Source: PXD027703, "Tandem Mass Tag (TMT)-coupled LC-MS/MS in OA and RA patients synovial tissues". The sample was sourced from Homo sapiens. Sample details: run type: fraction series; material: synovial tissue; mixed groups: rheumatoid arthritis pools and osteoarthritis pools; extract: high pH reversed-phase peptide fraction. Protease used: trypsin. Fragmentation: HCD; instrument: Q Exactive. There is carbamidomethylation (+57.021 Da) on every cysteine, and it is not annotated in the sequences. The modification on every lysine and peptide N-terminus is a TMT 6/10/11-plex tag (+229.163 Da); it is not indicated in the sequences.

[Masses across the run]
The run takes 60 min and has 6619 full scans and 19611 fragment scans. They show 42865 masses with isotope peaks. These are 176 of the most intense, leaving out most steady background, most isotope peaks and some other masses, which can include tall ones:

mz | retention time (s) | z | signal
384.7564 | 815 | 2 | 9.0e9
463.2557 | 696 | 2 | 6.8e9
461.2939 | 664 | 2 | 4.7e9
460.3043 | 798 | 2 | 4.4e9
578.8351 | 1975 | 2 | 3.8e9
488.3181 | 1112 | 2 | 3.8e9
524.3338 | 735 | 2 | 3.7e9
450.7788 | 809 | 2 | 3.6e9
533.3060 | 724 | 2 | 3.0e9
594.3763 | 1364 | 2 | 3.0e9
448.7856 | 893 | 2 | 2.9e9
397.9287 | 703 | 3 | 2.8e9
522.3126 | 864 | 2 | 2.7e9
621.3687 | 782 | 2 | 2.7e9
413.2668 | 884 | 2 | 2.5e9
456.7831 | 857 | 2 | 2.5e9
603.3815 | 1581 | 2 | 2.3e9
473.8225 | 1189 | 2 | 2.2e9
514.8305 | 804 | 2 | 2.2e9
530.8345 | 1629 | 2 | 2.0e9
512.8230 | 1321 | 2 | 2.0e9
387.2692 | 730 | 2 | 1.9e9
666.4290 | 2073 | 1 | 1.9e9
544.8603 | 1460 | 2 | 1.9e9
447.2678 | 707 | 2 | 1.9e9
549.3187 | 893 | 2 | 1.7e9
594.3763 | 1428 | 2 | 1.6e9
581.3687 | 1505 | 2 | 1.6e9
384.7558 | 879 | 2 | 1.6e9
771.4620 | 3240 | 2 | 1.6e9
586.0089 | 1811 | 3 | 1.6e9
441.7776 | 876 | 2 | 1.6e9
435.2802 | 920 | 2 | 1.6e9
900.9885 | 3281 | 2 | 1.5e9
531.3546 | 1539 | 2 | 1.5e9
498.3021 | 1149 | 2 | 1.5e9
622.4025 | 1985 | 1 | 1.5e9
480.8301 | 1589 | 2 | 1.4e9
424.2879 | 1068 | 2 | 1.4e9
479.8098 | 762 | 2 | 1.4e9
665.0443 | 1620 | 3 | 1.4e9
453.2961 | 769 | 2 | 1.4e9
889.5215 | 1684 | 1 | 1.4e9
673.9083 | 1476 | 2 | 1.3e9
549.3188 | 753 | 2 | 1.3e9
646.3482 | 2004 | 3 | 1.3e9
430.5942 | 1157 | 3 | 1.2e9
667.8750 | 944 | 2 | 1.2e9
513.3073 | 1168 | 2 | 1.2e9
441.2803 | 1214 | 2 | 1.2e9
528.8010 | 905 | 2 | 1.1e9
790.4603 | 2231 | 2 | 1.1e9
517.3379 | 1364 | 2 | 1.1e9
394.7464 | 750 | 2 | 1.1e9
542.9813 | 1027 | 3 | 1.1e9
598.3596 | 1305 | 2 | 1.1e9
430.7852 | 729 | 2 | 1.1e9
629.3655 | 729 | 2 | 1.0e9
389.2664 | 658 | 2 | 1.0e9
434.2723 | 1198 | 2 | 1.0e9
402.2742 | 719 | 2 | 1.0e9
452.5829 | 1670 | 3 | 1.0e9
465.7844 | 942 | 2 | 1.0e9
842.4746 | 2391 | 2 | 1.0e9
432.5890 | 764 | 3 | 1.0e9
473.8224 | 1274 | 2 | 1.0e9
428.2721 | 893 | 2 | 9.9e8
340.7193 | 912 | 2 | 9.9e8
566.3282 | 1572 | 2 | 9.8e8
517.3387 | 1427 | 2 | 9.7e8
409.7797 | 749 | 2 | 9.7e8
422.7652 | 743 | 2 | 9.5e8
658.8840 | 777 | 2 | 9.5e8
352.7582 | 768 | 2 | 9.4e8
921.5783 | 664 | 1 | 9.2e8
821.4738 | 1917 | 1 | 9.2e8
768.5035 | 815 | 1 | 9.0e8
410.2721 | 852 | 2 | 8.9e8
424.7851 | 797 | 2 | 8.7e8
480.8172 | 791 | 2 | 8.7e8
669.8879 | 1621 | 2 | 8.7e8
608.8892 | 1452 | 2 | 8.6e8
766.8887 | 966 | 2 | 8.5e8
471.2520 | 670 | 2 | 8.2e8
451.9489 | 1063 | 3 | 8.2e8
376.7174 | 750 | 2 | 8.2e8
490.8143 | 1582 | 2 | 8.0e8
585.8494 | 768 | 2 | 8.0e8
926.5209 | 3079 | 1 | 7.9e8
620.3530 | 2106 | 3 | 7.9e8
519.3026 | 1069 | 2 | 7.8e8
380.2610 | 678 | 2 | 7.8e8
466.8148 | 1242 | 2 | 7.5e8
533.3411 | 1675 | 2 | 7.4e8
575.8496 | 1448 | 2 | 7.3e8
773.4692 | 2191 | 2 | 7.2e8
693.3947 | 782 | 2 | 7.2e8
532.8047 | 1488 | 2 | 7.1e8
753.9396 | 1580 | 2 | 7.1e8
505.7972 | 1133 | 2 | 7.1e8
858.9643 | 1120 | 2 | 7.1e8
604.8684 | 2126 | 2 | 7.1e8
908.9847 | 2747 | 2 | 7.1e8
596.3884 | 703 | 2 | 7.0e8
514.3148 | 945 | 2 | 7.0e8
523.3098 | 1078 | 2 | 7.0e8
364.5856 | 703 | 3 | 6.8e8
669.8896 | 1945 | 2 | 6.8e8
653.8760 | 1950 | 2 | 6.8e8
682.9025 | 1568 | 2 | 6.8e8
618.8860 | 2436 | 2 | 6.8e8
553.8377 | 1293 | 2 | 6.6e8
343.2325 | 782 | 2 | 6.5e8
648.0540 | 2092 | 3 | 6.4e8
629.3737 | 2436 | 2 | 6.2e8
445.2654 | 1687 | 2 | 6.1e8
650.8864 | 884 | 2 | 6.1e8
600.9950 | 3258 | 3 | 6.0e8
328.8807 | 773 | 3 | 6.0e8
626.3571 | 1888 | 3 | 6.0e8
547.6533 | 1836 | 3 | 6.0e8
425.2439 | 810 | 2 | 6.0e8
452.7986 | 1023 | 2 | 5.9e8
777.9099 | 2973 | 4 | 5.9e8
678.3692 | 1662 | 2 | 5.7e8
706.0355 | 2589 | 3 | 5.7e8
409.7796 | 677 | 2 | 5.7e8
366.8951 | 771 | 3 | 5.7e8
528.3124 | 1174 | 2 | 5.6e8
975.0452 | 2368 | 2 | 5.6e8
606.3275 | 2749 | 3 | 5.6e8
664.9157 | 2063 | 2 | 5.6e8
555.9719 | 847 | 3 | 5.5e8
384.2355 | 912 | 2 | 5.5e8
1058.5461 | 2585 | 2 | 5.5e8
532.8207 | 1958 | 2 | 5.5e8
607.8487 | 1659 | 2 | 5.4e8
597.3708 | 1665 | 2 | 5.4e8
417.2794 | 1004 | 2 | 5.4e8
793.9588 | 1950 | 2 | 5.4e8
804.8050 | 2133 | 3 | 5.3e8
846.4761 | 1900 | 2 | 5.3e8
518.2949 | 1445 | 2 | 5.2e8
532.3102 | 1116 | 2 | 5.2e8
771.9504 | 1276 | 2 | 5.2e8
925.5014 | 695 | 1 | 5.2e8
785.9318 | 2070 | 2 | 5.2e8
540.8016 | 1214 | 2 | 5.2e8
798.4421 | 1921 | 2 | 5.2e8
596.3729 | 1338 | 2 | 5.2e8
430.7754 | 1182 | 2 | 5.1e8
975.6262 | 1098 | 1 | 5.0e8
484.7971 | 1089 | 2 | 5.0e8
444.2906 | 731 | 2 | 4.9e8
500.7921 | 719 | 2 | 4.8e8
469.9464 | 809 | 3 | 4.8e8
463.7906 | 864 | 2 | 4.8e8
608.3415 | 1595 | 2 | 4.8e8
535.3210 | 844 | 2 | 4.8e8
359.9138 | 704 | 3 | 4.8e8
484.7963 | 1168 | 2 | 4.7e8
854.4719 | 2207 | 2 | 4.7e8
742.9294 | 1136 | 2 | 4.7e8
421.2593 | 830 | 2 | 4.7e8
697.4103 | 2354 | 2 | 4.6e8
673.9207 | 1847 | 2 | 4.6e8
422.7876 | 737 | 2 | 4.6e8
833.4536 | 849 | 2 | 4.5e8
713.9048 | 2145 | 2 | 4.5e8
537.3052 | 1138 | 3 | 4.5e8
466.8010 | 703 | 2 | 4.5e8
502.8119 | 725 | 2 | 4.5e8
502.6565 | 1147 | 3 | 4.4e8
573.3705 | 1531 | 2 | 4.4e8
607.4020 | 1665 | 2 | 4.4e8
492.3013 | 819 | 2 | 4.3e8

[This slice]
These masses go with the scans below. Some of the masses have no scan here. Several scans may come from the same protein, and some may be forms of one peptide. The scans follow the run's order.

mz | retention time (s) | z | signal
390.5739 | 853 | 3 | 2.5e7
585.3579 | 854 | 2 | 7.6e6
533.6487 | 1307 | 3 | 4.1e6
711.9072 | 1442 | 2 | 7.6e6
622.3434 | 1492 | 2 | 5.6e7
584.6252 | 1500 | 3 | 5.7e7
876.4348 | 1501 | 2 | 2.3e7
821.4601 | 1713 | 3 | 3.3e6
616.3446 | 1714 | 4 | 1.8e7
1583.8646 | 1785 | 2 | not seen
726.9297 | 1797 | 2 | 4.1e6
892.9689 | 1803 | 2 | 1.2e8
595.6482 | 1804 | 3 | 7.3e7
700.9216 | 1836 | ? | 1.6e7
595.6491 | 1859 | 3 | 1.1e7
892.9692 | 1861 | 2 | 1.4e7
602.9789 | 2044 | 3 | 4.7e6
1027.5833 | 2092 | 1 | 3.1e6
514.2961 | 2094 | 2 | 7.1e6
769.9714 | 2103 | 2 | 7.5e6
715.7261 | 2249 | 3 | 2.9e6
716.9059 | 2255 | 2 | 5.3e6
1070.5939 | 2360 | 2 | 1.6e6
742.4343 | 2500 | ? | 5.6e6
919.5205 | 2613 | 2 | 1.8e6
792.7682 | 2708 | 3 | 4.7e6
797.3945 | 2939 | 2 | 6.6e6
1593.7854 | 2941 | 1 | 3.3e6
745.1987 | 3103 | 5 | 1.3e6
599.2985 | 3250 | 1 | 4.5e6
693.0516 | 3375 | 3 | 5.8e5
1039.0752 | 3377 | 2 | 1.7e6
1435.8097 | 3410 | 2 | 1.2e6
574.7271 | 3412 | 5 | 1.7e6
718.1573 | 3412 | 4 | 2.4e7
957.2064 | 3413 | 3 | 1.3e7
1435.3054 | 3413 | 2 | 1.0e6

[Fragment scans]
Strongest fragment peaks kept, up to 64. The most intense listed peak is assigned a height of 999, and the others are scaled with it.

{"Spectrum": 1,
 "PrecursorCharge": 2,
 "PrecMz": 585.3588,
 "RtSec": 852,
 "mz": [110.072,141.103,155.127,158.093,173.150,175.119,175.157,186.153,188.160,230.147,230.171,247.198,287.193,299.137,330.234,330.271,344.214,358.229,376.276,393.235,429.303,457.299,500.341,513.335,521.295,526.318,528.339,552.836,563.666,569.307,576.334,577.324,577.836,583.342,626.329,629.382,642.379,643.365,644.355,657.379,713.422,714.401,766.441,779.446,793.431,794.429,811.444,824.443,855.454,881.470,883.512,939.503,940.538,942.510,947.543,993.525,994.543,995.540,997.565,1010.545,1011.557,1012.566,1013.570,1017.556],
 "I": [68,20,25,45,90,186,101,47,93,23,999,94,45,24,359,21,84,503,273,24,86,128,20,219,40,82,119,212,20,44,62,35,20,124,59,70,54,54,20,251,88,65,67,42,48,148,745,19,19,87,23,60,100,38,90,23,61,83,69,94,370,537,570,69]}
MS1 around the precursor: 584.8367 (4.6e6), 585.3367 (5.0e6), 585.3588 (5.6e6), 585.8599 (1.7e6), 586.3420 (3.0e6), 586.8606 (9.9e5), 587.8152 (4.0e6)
Suggested sequence: GGLAEHK (prob. 0.99)
Annotation: [(376.276, "y1"), (513.335, "y2"), (642.379, "y3"), (713.422, "y4"), (883.512, "y6"), (287.193, "b1"), (344.214, "b2"), (457.299, "b3"), (528.339, "b4"), (657.379, "b5"), (794.429, "b6"), (429.303, "a3"), (500.341, "a4"), (629.382, "a5"), (766.441, "a6"), (110.072, "imm. H"), (230.171, "intact tag")]

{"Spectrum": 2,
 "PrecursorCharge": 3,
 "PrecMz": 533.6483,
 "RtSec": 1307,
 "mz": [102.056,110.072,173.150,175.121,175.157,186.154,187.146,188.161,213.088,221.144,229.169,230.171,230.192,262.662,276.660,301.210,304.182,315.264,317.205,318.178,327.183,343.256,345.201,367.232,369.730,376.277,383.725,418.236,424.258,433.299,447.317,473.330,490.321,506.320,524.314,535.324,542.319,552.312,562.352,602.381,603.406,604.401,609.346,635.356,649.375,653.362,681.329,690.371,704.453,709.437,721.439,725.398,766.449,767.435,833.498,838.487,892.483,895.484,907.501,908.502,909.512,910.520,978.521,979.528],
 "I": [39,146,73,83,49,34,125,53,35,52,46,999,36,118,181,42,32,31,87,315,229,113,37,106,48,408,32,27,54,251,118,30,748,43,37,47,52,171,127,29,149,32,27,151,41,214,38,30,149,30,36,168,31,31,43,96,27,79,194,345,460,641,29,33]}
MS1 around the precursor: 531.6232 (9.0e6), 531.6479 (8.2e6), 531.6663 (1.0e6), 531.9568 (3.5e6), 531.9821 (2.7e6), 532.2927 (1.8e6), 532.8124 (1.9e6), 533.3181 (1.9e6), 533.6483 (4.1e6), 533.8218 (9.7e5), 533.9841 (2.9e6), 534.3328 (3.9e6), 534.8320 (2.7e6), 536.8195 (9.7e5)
Suggested sequence: HGQTLETLGGK (prob. 0.99)
Annotation: [(376.277, "y1"), (433.299, "y2"), (490.321, "y3"), (603.406, "y4"), (704.453, "y5"), (833.498, "y6"), (524.314, "y8++"), (367.232, "b1"), (552.312, "b3"), (276.660, "b3++"), (653.362, "b4"), (327.183, "b4++"), (766.449, "b5"), (383.725, "b5++"), (895.484, "b6"), (635.356, "b4-H2O"), (318.178, "b4-H2O++"), (978.521, "b7-H2O"), (102.056, "imm. E"), (110.072, "imm. H"), (230.171, "intact tag"), (979.528, "b7-H2O iso1")]

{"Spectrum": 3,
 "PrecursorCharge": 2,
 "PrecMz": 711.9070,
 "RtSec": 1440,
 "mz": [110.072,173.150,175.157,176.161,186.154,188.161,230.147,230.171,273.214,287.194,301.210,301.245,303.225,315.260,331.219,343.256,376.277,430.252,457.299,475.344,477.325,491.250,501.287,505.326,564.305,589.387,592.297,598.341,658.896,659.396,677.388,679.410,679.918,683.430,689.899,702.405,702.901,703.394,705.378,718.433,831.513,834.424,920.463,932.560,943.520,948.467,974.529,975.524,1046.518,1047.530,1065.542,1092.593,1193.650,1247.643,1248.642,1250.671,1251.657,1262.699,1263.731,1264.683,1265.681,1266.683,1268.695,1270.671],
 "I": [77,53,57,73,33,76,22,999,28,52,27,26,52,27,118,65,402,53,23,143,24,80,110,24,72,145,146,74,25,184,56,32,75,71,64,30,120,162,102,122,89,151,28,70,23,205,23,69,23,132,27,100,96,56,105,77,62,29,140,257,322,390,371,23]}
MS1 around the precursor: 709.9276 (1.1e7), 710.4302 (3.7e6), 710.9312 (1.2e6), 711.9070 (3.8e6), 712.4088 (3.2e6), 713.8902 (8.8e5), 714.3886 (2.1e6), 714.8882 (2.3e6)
Suggested sequence: TCTLENVK (prob. 0.99)
Annotation: [(376.277, "y1"), (475.344, "y2"), (589.387, "y3"), (718.433, "y4"), (831.513, "y5"), (932.560, "y6"), (1092.593, "y7"), (331.219, "b1"), (491.250, "b2"), (592.297, "b3"), (705.378, "b4"), (834.424, "b5"), (948.467, "b6"), (1047.530, "b7"), (303.225, "a1"), (564.305, "a3"), (677.388, "a4"), (702.901, "precursor-H2O++"), (703.394, "precursor-NH3++"), (230.171, "intact tag")]

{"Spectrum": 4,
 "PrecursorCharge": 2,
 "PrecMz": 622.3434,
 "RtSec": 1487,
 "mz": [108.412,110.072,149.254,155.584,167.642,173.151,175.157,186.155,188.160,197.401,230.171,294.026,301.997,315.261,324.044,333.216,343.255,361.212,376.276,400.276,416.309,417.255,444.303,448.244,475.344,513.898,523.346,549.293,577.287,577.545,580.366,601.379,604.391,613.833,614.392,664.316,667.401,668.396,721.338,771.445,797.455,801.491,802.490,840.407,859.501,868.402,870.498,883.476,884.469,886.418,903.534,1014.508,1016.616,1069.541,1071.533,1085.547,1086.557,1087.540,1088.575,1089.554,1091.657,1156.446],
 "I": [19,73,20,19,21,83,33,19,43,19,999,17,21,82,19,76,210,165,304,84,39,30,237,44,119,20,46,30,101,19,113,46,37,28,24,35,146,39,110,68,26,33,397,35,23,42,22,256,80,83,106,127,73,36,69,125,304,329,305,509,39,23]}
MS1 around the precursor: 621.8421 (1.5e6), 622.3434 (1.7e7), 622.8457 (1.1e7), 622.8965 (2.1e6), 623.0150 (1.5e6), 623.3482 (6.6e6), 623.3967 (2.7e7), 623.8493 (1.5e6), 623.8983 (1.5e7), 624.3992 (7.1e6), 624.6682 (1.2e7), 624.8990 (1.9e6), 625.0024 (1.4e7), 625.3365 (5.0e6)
Suggested sequence: MSESGFK (prob. 0.99)
Annotation: [(376.276, "y1"), (523.346, "y2"), (580.366, "y3"), (667.401, "y4"), (883.476, "y6"), (361.212, "b1"), (448.244, "b2"), (577.287, "b3"), (664.316, "b4"), (721.338, "b5"), (868.402, "b6"), (333.216, "a1"), (549.293, "a3"), (613.833, "precursor-NH3++"), (230.171, "intact tag")]

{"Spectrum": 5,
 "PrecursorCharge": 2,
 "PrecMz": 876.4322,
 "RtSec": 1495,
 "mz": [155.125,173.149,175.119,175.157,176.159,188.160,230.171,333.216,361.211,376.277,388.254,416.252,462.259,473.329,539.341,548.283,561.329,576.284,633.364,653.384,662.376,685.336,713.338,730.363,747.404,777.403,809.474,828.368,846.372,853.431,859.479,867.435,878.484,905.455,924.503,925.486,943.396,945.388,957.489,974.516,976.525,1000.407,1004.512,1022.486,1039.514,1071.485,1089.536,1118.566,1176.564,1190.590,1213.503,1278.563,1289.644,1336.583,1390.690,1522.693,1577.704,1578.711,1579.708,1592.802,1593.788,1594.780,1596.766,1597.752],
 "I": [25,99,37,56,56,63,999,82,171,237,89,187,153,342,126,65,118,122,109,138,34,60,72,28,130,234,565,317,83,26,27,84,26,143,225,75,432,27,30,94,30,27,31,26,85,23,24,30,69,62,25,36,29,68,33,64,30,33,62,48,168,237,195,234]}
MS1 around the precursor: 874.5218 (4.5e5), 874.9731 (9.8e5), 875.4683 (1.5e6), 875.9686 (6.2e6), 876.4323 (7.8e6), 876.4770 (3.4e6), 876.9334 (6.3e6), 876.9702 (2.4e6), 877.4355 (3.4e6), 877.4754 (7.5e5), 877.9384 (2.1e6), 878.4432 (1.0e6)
Suggested sequence: WCHDN(deam)GVNYK (prob. 0.99)
Annotation: [(376.277, "y1"), (539.341, "y2"), (653.384, "y3"), (809.474, "y5"), (924.503, "y6"), (1039.514, "y7"), (416.252, "b1"), (576.284, "b2"), (713.338, "b3"), (828.368, "b4"), (943.396, "b5"), (1000.407, "b6"), (388.254, "a1"), (548.283, "a2"), (685.336, "a3"), (867.435, "precursor-H2O++"), (230.171, "intact tag")]

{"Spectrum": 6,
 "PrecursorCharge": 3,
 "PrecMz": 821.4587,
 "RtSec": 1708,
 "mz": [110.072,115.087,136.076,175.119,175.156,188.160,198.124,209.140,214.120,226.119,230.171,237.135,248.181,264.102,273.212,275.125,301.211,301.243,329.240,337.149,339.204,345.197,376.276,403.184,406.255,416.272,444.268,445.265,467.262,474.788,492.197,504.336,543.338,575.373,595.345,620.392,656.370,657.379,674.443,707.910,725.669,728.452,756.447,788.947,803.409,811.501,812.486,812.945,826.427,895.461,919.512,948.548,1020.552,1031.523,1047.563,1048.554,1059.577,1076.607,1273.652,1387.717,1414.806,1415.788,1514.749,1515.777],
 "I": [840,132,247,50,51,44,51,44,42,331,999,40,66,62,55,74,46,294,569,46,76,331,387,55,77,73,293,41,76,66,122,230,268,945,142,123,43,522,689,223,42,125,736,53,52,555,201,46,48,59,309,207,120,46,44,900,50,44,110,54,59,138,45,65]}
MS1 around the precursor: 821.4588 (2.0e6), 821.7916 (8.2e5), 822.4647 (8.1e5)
Suggested sequence: DVVNVYEPQLQHHVAQK (prob. 0.99)
Annotation: [(376.276, "y1"), (504.336, "y2"), (575.373, "y3"), (674.443, "y4"), (811.501, "y5"), (406.255, "y5++"), (948.548, "y6"), (474.788, "y6++"), (1076.607, "y7"), (595.345, "y8++"), (1414.806, "y10"), (707.910, "y10++"), (1059.577, "y16++"), (345.197, "b1"), (444.268, "b2"), (543.338, "b3"), (657.379, "b4"), (756.447, "b5"), (919.512, "b6"), (1048.554, "b7"), (1273.652, "b9"), (826.427, "b12++"), (1031.523, "b7-NH3"), (416.272, "a2"), (728.452, "a5"), (1020.552, "a7"), (198.124, "internal-PQ-CO"), (209.140, "internal-HV-CO"), (214.120, "internal-VN"), (226.119, "internal-PQ"), (237.135, "internal-HV"), (275.125, "internal-HH"), (339.204, "internal-PQL"), (403.184, "internal-QHH"), (467.262, "internal-PQLQ"), (110.072, "imm. H"), (136.076, "imm. Y"), (230.171, "intact tag")]

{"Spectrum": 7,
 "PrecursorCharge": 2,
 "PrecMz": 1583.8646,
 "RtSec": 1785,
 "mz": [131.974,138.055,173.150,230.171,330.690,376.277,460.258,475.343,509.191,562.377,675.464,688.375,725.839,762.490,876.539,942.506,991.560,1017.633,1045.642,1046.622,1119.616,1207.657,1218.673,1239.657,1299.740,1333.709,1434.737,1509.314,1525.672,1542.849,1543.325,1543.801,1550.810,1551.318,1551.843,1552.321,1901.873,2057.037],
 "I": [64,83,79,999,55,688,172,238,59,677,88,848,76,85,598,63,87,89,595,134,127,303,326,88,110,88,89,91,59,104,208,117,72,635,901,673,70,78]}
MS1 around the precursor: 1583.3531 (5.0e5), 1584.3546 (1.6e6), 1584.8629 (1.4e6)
Suggested sequence: TEIDKPSQM(ox)QVTDVQDNSISVK picked at isotope +1 (prob. 0.80); else TEIDKP(ox)SQMQVTDVQDNSISVK picked at isotope +1 (prob. 0.20)
The site of the modification is ambiguous.
Annotation for the first candidate: [(376.277, "y1"), (475.343, "y2"), (562.377, "y3"), (675.464, "y4"), (762.490, "y5"), (876.539, "y6"), (991.560, "y7"), (1119.616, "y8"), (1218.673, "y9"), (1333.709, "y10"), (1434.737, "y11"), (1239.657, "y18++"), (460.258, "b2"), (688.375, "b4"), (1045.642, "b5"), (1207.657, "y18-CH4SO++"), (1017.633, "a5"), (230.171, "intact tag")]

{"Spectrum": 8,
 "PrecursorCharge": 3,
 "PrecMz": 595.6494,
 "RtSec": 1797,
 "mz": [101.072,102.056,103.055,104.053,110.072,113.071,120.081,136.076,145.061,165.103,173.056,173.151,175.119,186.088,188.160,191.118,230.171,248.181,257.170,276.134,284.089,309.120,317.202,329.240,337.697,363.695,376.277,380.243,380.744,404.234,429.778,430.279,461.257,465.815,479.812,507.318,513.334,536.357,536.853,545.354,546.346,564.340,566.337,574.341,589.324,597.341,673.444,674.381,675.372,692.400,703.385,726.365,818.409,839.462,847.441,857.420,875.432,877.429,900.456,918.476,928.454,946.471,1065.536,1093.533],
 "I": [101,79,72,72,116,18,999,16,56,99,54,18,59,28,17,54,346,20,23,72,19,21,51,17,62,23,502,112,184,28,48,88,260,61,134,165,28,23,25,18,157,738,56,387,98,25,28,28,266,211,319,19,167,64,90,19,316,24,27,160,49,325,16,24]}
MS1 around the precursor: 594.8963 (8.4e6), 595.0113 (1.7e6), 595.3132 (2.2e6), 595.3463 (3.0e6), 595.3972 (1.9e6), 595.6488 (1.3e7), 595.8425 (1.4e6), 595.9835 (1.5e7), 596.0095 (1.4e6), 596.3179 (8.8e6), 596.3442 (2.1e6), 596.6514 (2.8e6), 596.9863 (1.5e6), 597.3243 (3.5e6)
Suggested sequence: SSGIEN(deam)GAFQGMK (prob. 0.99)
Annotation: [(376.277, "y1"), (507.318, "y2"), (564.340, "y3"), (692.400, "y4"), (839.462, "y5"), (317.202, "b1"), (404.234, "b2"), (461.257, "b3"), (574.341, "b4"), (703.385, "b5"), (818.409, "b6"), (875.432, "b7"), (946.471, "b8"), (1093.533, "b9"), (675.372, "y4-NH3"), (1065.536, "y8-NH3"), (726.365, "y12-NH3++"), (857.420, "b7-H2O"), (928.454, "b8-H2O"), (546.346, "a4"), (847.441, "a7"), (918.476, "a8"), (145.061, "internal-SG"), (173.056, "internal-N(deam)G"), (186.088, "internal-QG"), (276.134, "internal-FQ"), (101.072, "imm. Q"), (102.056, "imm. E"), (104.053, "imm. M"), (120.081, "imm. F"), (230.171, "intact tag")]

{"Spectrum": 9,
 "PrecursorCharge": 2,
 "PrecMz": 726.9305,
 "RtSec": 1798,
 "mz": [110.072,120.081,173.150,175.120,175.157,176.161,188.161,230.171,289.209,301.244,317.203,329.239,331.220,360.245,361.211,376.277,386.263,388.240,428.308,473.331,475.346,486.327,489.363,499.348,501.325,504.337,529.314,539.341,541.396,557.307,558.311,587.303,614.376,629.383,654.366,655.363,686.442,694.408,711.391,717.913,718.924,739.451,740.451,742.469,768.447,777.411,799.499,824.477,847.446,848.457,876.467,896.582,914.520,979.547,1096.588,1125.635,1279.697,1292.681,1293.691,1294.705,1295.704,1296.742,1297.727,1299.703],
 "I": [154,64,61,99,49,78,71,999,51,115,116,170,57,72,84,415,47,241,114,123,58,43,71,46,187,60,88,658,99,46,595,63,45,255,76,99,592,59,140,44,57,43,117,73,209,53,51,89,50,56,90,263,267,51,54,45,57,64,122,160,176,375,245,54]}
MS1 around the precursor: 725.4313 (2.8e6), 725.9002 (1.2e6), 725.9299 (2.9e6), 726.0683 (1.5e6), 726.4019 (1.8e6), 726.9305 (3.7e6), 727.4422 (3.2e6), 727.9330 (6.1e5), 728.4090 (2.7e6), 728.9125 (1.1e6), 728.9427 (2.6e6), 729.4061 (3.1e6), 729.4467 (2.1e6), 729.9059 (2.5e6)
Suggested sequence: SAIQLGN(deam)YK (prob. 0.99)
Annotation: [(376.277, "y1"), (539.341, "y2"), (654.366, "y3"), (711.391, "y4"), (824.477, "y5"), (317.203, "b1"), (388.240, "b2"), (501.325, "b3"), (629.383, "b4"), (742.469, "b5"), (914.520, "b7"), (289.209, "a1"), (360.245, "a2"), (473.331, "a3"), (230.171, "intact tag")]

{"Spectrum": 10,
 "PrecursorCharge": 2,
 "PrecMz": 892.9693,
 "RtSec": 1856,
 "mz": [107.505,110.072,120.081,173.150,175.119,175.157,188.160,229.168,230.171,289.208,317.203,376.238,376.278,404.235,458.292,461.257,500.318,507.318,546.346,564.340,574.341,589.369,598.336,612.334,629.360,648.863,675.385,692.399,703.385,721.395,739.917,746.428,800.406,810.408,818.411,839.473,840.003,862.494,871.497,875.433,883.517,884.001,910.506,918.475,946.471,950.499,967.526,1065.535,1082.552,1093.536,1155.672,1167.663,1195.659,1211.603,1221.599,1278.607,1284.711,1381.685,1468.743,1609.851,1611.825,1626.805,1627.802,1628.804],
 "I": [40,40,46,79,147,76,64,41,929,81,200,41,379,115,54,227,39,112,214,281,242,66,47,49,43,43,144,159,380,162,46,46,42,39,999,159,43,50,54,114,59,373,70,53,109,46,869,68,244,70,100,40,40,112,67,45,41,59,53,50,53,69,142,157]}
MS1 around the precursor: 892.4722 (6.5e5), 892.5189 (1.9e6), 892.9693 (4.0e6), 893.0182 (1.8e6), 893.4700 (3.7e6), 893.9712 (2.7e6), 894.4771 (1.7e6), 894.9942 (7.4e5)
Same neutral mass as scan 8, in a different charge state. Recurring here: that scan's b7, b8, b9, y1, y2, y3, y4 and y5.
Suggested sequence: SSGIEN(deam)GAFQGMK (prob. 0.99)
Annotation: [(376.278, "y1"), (507.318, "y2"), (564.340, "y3"), (692.399, "y4"), (839.473, "y5"), (910.506, "y6"), (967.526, "y7"), (1082.552, "y8"), (1211.603, "y9"), (1468.743, "y12"), (317.203, "b1"), (404.235, "b2"), (461.257, "b3"), (574.341, "b4"), (703.385, "b5"), (818.411, "b6"), (875.433, "b7"), (946.471, "b8"), (1093.536, "b9"), (1221.599, "b10"), (950.499, "y7-NH3"), (1065.535, "y8-NH3"), (800.406, "b6-H2O"), (289.208, "a1"), (376.238, "a2"), (546.346, "a4"), (675.385, "a5"), (918.475, "a8"), (120.081, "imm. F"), (230.171, "intact tag")]

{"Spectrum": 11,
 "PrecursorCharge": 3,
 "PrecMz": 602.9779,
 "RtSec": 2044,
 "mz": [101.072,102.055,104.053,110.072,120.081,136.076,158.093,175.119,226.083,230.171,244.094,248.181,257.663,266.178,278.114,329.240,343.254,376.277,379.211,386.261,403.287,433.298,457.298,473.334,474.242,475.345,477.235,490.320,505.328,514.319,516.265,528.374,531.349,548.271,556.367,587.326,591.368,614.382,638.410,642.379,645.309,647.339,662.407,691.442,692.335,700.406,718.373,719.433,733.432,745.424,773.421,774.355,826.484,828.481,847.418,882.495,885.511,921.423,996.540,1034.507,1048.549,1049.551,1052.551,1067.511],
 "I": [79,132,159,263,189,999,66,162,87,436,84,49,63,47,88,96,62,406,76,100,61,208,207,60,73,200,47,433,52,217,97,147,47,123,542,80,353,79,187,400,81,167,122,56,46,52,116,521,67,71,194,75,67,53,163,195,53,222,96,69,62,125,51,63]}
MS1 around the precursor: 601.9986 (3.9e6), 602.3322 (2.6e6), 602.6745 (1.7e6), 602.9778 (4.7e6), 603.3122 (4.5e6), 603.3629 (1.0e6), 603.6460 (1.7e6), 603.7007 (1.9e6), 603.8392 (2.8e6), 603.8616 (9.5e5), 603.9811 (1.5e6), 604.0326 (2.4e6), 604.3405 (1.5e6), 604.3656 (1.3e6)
Suggested sequence: VGQQMIFEEHGFR (prob. 0.99)
Annotation: [(175.119, "y1"), (379.211, "y3"), (516.265, "y4"), (645.309, "y5"), (774.355, "y6"), (921.423, "y7"), (1034.507, "y8"), (329.240, "b1"), (386.261, "b2"), (514.319, "b3"), (642.379, "b4"), (773.421, "b5"), (158.093, "y1-NH3"), (614.382, "a4"), (745.424, "a5"), (101.072, "imm. Q"), (102.055, "imm. E"), (104.053, "imm. M"), (110.072, "imm. H"), (120.081, "imm. F"), (230.171, "intact tag")]

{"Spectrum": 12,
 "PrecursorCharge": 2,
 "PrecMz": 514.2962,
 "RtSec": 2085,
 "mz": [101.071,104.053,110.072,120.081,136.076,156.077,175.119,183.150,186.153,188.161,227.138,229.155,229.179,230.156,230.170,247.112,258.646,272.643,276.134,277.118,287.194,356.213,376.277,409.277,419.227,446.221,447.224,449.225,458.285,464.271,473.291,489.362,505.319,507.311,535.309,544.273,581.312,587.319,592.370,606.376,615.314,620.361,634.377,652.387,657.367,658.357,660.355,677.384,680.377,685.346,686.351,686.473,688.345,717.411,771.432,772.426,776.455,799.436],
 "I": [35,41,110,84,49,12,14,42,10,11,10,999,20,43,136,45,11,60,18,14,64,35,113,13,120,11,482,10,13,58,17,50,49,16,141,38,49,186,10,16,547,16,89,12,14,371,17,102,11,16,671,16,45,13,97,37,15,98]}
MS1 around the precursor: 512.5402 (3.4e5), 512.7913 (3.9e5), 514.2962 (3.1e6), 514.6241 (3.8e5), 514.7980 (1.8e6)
Suggested sequence: GCPAALPL (prob. 0.95)
Annotation: [(229.155, "y2"), (287.194, "b1"), (447.224, "b2"), (544.273, "b3"), (615.314, "b4"), (686.351, "b5"), (799.436, "b6"), (419.227, "a2"), (587.319, "a4"), (658.357, "a5"), (230.170, "intact tag")]

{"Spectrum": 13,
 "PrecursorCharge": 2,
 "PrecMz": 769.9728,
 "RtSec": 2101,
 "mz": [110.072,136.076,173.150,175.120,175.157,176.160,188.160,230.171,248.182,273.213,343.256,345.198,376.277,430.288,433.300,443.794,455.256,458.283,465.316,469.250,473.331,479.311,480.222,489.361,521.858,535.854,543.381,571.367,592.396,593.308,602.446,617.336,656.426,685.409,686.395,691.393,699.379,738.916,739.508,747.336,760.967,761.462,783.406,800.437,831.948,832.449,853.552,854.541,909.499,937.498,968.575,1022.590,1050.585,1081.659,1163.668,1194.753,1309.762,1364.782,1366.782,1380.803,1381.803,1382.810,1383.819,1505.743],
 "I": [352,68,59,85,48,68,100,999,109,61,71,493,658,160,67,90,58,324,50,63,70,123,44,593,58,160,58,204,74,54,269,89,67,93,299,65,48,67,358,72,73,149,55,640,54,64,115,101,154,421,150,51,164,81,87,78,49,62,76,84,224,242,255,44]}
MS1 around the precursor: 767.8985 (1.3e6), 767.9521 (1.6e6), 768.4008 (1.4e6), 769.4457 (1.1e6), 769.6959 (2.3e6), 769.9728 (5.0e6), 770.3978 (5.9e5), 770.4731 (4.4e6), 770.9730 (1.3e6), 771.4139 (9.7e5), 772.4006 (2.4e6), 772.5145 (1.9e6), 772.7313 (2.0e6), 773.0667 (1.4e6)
Suggested sequence: DLLNN(deam)HILK (prob. 0.60); else DLLN(deam)NHILK (prob. 0.40)
The site of the modification is ambiguous.
Annotation for the first candidate: [(376.277, "y1"), (489.361, "y2"), (602.446, "y3"), (739.508, "y4"), (968.575, "y6"), (1081.659, "y7"), (1194.753, "y8"), (345.198, "b1"), (458.283, "b2"), (571.367, "b3"), (685.409, "b4"), (800.437, "b5"), (937.498, "b6"), (469.250, "b6++"), (1050.585, "b7"), (1163.668, "b8"), (783.406, "b5-NH3"), (430.288, "a2"), (909.499, "a6"), (1022.590, "a7"), (760.967, "precursor-H2O++"), (761.462, "precursor-NH3++"), (480.222, "internal-LNN(deam)H"), (110.072, "imm. H"), (230.171, "intact tag")]

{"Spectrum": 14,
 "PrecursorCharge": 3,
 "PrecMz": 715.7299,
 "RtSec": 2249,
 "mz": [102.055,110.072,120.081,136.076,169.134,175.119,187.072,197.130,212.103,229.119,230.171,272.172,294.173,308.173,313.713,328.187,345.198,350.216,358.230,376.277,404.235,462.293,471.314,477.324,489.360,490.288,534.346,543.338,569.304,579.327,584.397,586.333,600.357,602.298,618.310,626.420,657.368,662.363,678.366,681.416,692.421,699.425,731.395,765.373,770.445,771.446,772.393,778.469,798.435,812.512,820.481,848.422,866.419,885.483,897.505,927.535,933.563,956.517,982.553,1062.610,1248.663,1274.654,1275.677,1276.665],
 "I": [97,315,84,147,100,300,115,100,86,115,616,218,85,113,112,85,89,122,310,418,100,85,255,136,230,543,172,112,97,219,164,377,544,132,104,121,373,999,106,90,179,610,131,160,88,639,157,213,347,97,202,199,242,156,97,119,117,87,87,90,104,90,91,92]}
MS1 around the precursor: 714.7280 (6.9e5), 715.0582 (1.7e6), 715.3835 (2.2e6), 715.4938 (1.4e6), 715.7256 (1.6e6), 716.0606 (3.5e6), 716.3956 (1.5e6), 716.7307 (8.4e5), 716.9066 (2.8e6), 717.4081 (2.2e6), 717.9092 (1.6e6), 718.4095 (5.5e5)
Suggested sequence: PYPPNVGEEIQIGHIPR (prob. 0.99)
Annotation: [(175.119, "y1"), (272.172, "y2"), (692.421, "y6"), (820.481, "y7"), (933.563, "y8"), (1062.610, "y9"), (1248.663, "y11"), (731.395, "y13++"), (490.288, "b2"), (798.435, "b5"), (897.505, "b6"), (462.293, "a2"), (770.445, "a5"), (308.173, "internal-IGH"), (102.055, "imm. E"), (110.072, "imm. H"), (136.076, "imm. Y"), (230.171, "intact tag")]

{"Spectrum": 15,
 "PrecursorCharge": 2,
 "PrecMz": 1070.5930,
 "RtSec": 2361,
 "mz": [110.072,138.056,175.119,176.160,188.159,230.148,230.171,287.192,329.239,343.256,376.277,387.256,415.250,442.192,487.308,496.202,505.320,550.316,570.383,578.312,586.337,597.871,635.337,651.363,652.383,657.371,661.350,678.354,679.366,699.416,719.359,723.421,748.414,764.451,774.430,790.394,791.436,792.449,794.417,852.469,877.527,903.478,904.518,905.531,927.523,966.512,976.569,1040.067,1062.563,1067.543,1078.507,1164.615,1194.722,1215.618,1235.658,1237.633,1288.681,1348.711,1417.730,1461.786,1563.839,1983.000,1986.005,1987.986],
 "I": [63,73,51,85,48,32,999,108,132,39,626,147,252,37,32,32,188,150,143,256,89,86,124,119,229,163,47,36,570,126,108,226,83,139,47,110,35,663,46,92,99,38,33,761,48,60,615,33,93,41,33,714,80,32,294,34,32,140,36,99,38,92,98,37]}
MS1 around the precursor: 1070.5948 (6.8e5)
Suggested sequence: GQYTLLAPTNEAFEK (prob. 0.99)
Annotation: [(376.277, "y1"), (505.320, "y2"), (652.383, "y3"), (723.421, "y4"), (852.469, "y5"), (966.512, "y6"), (1067.543, "y7"), (1164.615, "y8"), (1235.658, "y9"), (1348.711, "y10"), (287.192, "b1"), (415.250, "b2"), (578.312, "b3"), (679.366, "b4"), (792.449, "b5"), (905.531, "b6"), (976.569, "b7"), (487.308, "y2-H2O"), (661.350, "b4-H2O"), (774.430, "b5-H2O"), (387.256, "a2"), (550.316, "a3"), (651.363, "a4"), (764.451, "a5"), (442.192, "internal-PTNE"), (230.171, "intact tag")]

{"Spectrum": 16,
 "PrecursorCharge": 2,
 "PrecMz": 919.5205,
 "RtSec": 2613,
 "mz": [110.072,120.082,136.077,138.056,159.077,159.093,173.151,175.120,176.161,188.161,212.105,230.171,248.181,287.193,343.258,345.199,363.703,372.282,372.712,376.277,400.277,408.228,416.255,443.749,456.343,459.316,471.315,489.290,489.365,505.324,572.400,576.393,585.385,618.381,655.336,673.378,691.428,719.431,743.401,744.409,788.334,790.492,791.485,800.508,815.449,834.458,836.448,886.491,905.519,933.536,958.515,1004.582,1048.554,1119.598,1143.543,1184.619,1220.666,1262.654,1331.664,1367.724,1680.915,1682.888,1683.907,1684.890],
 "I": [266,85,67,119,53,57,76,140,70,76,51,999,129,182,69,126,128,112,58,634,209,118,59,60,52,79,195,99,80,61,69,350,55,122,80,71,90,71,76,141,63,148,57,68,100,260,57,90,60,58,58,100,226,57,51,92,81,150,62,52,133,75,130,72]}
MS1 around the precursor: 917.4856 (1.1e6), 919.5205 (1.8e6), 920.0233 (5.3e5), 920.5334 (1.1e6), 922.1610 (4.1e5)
Suggested sequence: GLAFTDVDVDSIK (prob. 0.99)
Annotation: [(376.277, "y1"), (489.365, "y2"), (576.393, "y3"), (691.428, "y4"), (790.492, "y5"), (905.519, "y6"), (1004.582, "y7"), (1119.598, "y8"), (1220.666, "y9"), (1367.724, "y10"), (287.193, "b1"), (400.277, "b2"), (471.315, "b3"), (618.381, "b4"), (719.431, "b5"), (834.458, "b6"), (933.536, "b7"), (1048.554, "b8"), (1262.654, "b10"), (1331.664, "b11-H2O"), (372.282, "a2"), (120.082, "imm. F"), (230.171, "intact tag")]

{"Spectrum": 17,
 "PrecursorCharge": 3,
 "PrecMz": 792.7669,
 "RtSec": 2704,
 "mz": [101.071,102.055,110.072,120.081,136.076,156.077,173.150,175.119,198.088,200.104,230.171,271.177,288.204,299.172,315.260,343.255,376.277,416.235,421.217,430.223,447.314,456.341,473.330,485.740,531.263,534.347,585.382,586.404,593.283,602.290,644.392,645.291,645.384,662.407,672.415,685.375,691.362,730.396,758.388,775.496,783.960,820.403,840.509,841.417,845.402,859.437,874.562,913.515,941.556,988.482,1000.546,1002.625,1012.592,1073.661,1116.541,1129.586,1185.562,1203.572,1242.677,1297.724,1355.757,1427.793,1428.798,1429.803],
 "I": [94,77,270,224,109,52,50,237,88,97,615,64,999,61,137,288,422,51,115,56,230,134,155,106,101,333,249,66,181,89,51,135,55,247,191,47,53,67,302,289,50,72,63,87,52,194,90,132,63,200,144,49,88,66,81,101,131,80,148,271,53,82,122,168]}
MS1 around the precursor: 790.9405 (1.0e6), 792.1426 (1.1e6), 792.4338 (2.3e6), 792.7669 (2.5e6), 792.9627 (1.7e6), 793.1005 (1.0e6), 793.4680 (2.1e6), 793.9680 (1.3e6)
Suggested sequence: ADDGGLTEQSVAQVLQSAK picked at isotope +1 (prob. 0.99)
Annotation: [(376.277, "y1"), (447.314, "y2"), (534.347, "y3"), (662.407, "y4"), (775.496, "y5"), (874.562, "y6"), (1002.625, "y7"), (1073.661, "y8"), (416.235, "b2"), (531.263, "b3"), (758.388, "b6"), (859.437, "b7"), (988.482, "b8"), (1116.541, "b9"), (1203.572, "b10"), (644.392, "y4-H2O"), (645.384, "y4-NH3"), (1185.562, "b10-H2O"), (730.396, "a6"), (299.172, "internal-VAQ"), (101.071, "imm. Q"), (102.055, "imm. E"), (230.171, "intact tag")]

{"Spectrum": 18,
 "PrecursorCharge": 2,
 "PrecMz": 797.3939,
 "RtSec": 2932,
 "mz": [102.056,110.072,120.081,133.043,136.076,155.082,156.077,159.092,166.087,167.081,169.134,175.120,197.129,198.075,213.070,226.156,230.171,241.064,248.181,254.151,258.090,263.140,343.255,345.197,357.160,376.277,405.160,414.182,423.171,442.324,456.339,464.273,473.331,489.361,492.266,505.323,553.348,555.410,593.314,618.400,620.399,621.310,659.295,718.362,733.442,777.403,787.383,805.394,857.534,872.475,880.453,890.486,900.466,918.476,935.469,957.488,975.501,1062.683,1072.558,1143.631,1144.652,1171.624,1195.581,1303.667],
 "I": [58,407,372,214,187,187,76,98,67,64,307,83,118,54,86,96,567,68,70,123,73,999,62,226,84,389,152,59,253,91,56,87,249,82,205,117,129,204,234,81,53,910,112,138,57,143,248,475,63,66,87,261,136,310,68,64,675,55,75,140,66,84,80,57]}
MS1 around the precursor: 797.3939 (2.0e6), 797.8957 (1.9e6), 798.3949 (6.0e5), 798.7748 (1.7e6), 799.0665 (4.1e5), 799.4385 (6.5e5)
Suggested sequence: DFEPSLGPVCPF (prob. 0.99)
Annotation: [(166.087, "y1"), (263.140, "y2"), (423.171, "y3"), (345.197, "b1"), (492.266, "b2"), (621.310, "b3"), (718.362, "b4"), (805.394, "b5"), (918.476, "b6"), (975.501, "b7"), (1072.558, "b8"), (1171.624, "b9"), (405.160, "y3-H2O"), (787.383, "b5-H2O"), (900.466, "b6-H2O"), (957.488, "b7-H2O"), (464.273, "a2"), (593.314, "a3"), (777.403, "a5"), (890.486, "a6"), (1143.631, "a9"), (155.082, "internal-GP"), (169.134, "internal-PV-CO"), (197.129, "internal-PV"), (254.151, "internal-GPV"), (258.090, "internal-CP"), (357.160, "internal-PVC"), (414.182, "internal-GPVC"), (102.056, "imm. E"), (120.081, "imm. F"), (133.043, "imm. C(cam)"), (230.171, "intact tag")]

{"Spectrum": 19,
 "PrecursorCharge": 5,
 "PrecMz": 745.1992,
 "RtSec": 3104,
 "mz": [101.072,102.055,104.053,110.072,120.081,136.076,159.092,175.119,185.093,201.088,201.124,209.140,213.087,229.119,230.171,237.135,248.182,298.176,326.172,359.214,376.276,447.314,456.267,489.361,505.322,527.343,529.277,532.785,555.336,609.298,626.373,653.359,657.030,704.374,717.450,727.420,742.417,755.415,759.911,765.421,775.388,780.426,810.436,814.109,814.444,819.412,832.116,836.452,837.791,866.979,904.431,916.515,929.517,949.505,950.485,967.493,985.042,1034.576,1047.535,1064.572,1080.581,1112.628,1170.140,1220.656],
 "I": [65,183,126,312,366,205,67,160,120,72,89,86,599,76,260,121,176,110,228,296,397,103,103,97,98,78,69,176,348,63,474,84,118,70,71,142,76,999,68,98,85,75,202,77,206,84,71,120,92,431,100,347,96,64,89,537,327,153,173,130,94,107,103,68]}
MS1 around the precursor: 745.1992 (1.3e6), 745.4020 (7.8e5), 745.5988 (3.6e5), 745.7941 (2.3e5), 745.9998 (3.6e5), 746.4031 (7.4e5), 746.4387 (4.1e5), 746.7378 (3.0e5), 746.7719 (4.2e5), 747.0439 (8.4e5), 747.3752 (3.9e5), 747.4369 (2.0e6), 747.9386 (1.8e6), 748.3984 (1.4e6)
Suggested sequence: EPVAEPDIMATN(deam)GVVHVITNVLQPPANRPQER (prob. 0.95)
Annotation: [(175.119, "y1"), (529.277, "y4"), (1064.572, "y9"), (532.785, "y9++"), (653.359, "y11++"), (759.911, "y13++"), (810.436, "y14++"), (866.979, "y15++"), (916.515, "y16++"), (985.042, "y17++"), (657.030, "y17+++"), (1034.576, "y18++"), (1112.628, "y20++"), (1170.140, "y21++"), (780.426, "y21+++"), (1220.656, "y22++"), (814.109, "y22+++"), (837.791, "y23+++"), (359.214, "b1"), (456.267, "b2"), (555.336, "b3"), (626.373, "b4"), (755.415, "b5"), (967.493, "b7"), (1080.581, "b8"), (949.505, "y8-H2O"), (950.485, "y8-NH3"), (1047.535, "y9-NH3"), (527.343, "a3"), (727.420, "a5"), (185.093, "internal-PD-CO"), (201.088, "internal-AE"), (201.124, "internal-DI-CO"), (209.140, "internal-VH-CO"), (213.087, "internal-PD"), (229.119, "internal-DI"), (237.135, "internal-VH"), (326.172, "internal-PDI"), (101.072, "imm. Q"), (102.055, "imm. E"), (104.053, "imm. M"), (110.072, "imm. H"), (230.171, "intact tag"), (814.444, "y22+++ iso1")]

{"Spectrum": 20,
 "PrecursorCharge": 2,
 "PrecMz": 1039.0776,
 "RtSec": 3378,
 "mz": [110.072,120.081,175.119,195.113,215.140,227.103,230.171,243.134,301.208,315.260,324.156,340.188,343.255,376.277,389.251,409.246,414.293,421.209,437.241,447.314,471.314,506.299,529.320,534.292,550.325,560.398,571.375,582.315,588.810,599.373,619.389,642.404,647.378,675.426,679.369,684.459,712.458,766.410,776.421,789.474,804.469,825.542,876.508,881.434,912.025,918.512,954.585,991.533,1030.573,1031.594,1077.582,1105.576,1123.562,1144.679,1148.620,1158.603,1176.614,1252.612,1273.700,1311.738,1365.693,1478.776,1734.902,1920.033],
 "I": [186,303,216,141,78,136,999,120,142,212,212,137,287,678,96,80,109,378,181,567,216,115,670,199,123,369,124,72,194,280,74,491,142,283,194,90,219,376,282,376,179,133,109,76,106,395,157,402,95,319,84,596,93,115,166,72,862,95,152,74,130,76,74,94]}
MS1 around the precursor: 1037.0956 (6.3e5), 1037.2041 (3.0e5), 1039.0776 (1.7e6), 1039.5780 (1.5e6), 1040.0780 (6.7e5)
Suggested sequence: IQQIIEIEDTFETLR (prob. 0.99)
Annotation: [(175.119, "y1"), (389.251, "y3"), (766.410, "y6"), (881.434, "y7"), (1123.562, "y9"), (1252.612, "y10"), (1365.693, "y11"), (1478.776, "y12"), (1734.902, "y14"), (343.255, "b1"), (471.314, "b2"), (599.373, "b3"), (712.458, "b4"), (825.542, "b5"), (954.585, "b6"), (1311.738, "b9"), (315.260, "a1"), (571.375, "a3"), (684.459, "a4"), (120.081, "imm. F"), (230.171, "intact tag")]

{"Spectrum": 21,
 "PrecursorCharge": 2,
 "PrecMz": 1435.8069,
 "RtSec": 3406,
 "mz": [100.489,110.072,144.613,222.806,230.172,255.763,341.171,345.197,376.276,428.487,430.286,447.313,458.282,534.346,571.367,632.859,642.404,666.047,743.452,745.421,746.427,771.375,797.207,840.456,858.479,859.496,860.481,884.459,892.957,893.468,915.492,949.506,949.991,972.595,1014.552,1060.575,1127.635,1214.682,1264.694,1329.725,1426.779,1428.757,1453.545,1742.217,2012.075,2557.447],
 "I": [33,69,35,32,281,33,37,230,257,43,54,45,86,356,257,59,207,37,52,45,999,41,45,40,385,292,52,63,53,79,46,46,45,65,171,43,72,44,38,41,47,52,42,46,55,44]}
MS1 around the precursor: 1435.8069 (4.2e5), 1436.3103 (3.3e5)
Suggested sequence: DILATN(deam)GVIHYIDELLIPDSAK picked at isotope +1 (prob. 0.90)
Annotation: [(376.276, "y1"), (447.313, "y2"), (534.346, "y3"), (746.427, "y5"), (972.595, "y7"), (345.197, "b1"), (458.282, "b2"), (571.367, "b3"), (642.404, "b4"), (743.452, "b5"), (858.479, "b6"), (915.492, "b7"), (949.506, "b15++"), (884.459, "b14-NH3++"), (430.286, "a2"), (1426.779, "precursor-NH3++"), (110.072, "imm. H"), (230.172, "intact tag")]

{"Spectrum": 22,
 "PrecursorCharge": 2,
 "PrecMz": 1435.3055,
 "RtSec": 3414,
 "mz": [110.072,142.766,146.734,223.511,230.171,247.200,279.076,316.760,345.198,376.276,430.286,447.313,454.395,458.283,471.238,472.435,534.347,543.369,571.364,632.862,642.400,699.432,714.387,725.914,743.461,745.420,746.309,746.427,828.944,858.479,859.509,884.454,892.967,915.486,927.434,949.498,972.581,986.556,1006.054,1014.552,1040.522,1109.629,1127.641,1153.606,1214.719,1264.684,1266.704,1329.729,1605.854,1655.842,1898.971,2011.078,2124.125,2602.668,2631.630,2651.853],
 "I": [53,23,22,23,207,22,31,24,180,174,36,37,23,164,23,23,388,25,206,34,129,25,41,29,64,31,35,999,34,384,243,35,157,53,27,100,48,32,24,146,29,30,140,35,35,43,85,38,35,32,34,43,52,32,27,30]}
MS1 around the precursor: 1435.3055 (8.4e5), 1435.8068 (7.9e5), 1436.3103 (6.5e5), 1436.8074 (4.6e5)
Suggested sequence: DILATN(deam)GVIHYIDELLIPDSAK (prob. 0.99)
Annotation: [(376.276, "y1"), (447.313, "y2"), (534.347, "y3"), (746.427, "y5"), (859.509, "y6"), (972.581, "y7"), (1214.719, "y9"), (1329.729, "y10"), (345.198, "b1"), (458.283, "b2"), (571.364, "b3"), (642.400, "b4"), (743.461, "b5"), (858.479, "b6"), (915.486, "b7"), (1014.552, "b8"), (1127.641, "b9"), (714.387, "b11++"), (892.967, "b14++"), (949.498, "b15++"), (2011.078, "b16"), (1006.054, "b16++"), (1109.629, "b9-H2O"), (884.454, "b14-NH3++"), (430.286, "a2"), (543.369, "a3"), (110.072, "imm. H"), (230.171, "intact tag")]

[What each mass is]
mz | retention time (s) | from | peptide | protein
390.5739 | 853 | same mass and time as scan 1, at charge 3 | GGLAEHK | DCN
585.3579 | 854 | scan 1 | GGLAEHK | DCN
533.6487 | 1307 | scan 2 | HGQTLETLGGK | TGFBI
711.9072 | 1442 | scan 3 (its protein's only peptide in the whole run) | TCTLENVK | GFPT2 (rests on one peptide)
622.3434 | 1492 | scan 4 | MSESGFK | FN1
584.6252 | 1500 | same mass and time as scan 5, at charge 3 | WCHDN(deam)GVNYK | FN1
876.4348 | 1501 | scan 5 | WCHDN(deam)GVNYK | FN1
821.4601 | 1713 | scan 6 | DVVNVYEPQLQHHVAQK | UAP1
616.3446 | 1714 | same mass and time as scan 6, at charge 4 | DVVNVYEPQLQHHVAQK | UAP1
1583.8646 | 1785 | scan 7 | TEIDKPSQM(ox)QVTDVQDNSISVK picked at isotope +1 (site uncertain) | FN1
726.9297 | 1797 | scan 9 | SAIQLGN(deam)YK | DCN
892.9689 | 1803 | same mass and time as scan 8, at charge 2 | SSGIEN(deam)GAFQGMK | DCN
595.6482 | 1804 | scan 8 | SSGIEN(deam)GAFQGMK | DCN
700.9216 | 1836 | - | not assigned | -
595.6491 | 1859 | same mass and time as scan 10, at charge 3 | SSGIEN(deam)GAFQGMK | DCN
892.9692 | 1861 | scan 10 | SSGIEN(deam)GAFQGMK | DCN
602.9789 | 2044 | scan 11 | VGQQMIFEEHGFR | FN1
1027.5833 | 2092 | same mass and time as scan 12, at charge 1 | GCPAALPL | TGFBI
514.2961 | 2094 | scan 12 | GCPAALPL | TGFBI
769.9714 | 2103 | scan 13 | DLLNN(deam)HILK (site uncertain) | TGFBI
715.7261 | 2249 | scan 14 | PYPPNVGEEIQIGHIPR | FN1
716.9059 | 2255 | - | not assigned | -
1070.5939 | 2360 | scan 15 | GQYTLLAPTNEAFEK | TGFBI
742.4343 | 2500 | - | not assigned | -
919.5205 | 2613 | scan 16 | GLAFTDVDVDSIK | FN1
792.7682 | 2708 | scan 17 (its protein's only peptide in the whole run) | ADDGGLTEQSVAQVLQSAK picked at isotope +1 | COPZ2 (rests on one peptide)
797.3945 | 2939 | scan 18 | DFEPSLGPVCPF | DCN
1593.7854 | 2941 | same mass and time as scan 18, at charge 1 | DFEPSLGPVCPF | DCN
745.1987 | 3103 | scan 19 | EPVAEPDIMATN(deam)GVVHVITNVLQPPANRPQER | TGFBI
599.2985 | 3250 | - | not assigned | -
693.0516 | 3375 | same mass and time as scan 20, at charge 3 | IQQIIEIEDTFETLR | TGFBI
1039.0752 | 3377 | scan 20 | IQQIIEIEDTFETLR | TGFBI
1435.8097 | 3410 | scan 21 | DILATN(deam)GVIHYIDELLIPDSAK picked at isotope +1 | TGFBI
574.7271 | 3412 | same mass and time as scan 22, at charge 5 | DILATN(deam)GVIHYIDELLIPDSAK | TGFBI
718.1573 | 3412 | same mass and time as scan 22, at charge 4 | DILATN(deam)GVIHYIDELLIPDSAK | TGFBI
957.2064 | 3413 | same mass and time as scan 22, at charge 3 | DILATN(deam)GVIHYIDELLIPDSAK | TGFBI
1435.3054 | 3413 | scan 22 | DILATN(deam)GVIHYIDELLIPDSAK | TGFBI

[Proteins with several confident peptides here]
- Scans 1, 8, 9, 10 and 18: 4 peptides of Decorin (DCN, P07585). These scans cover residues 45-56, 188-200, 286-292 and 351-359 of its 359 residues.
- Scans 2, 12, 13, 15, 19, 20, 21 and 22: 7 peptides of Transforming growth factor-beta-induced protein ig-h3 (TGFBI, Q15582). These scans cover residues 96-103, 243-257, 273-287, 305-313, 356-377, 451-461 and 611-642 of its 683 residues.
- Scans 4, 5, 7, 11, 14 and 16: 6 peptides of Fibronectin (FN1, P02751). These scans cover residues 1631-1652, 1728-1740, 2137-2149, 2166-2182, 2315-2321 and 2341-2350 of its 2477 residues.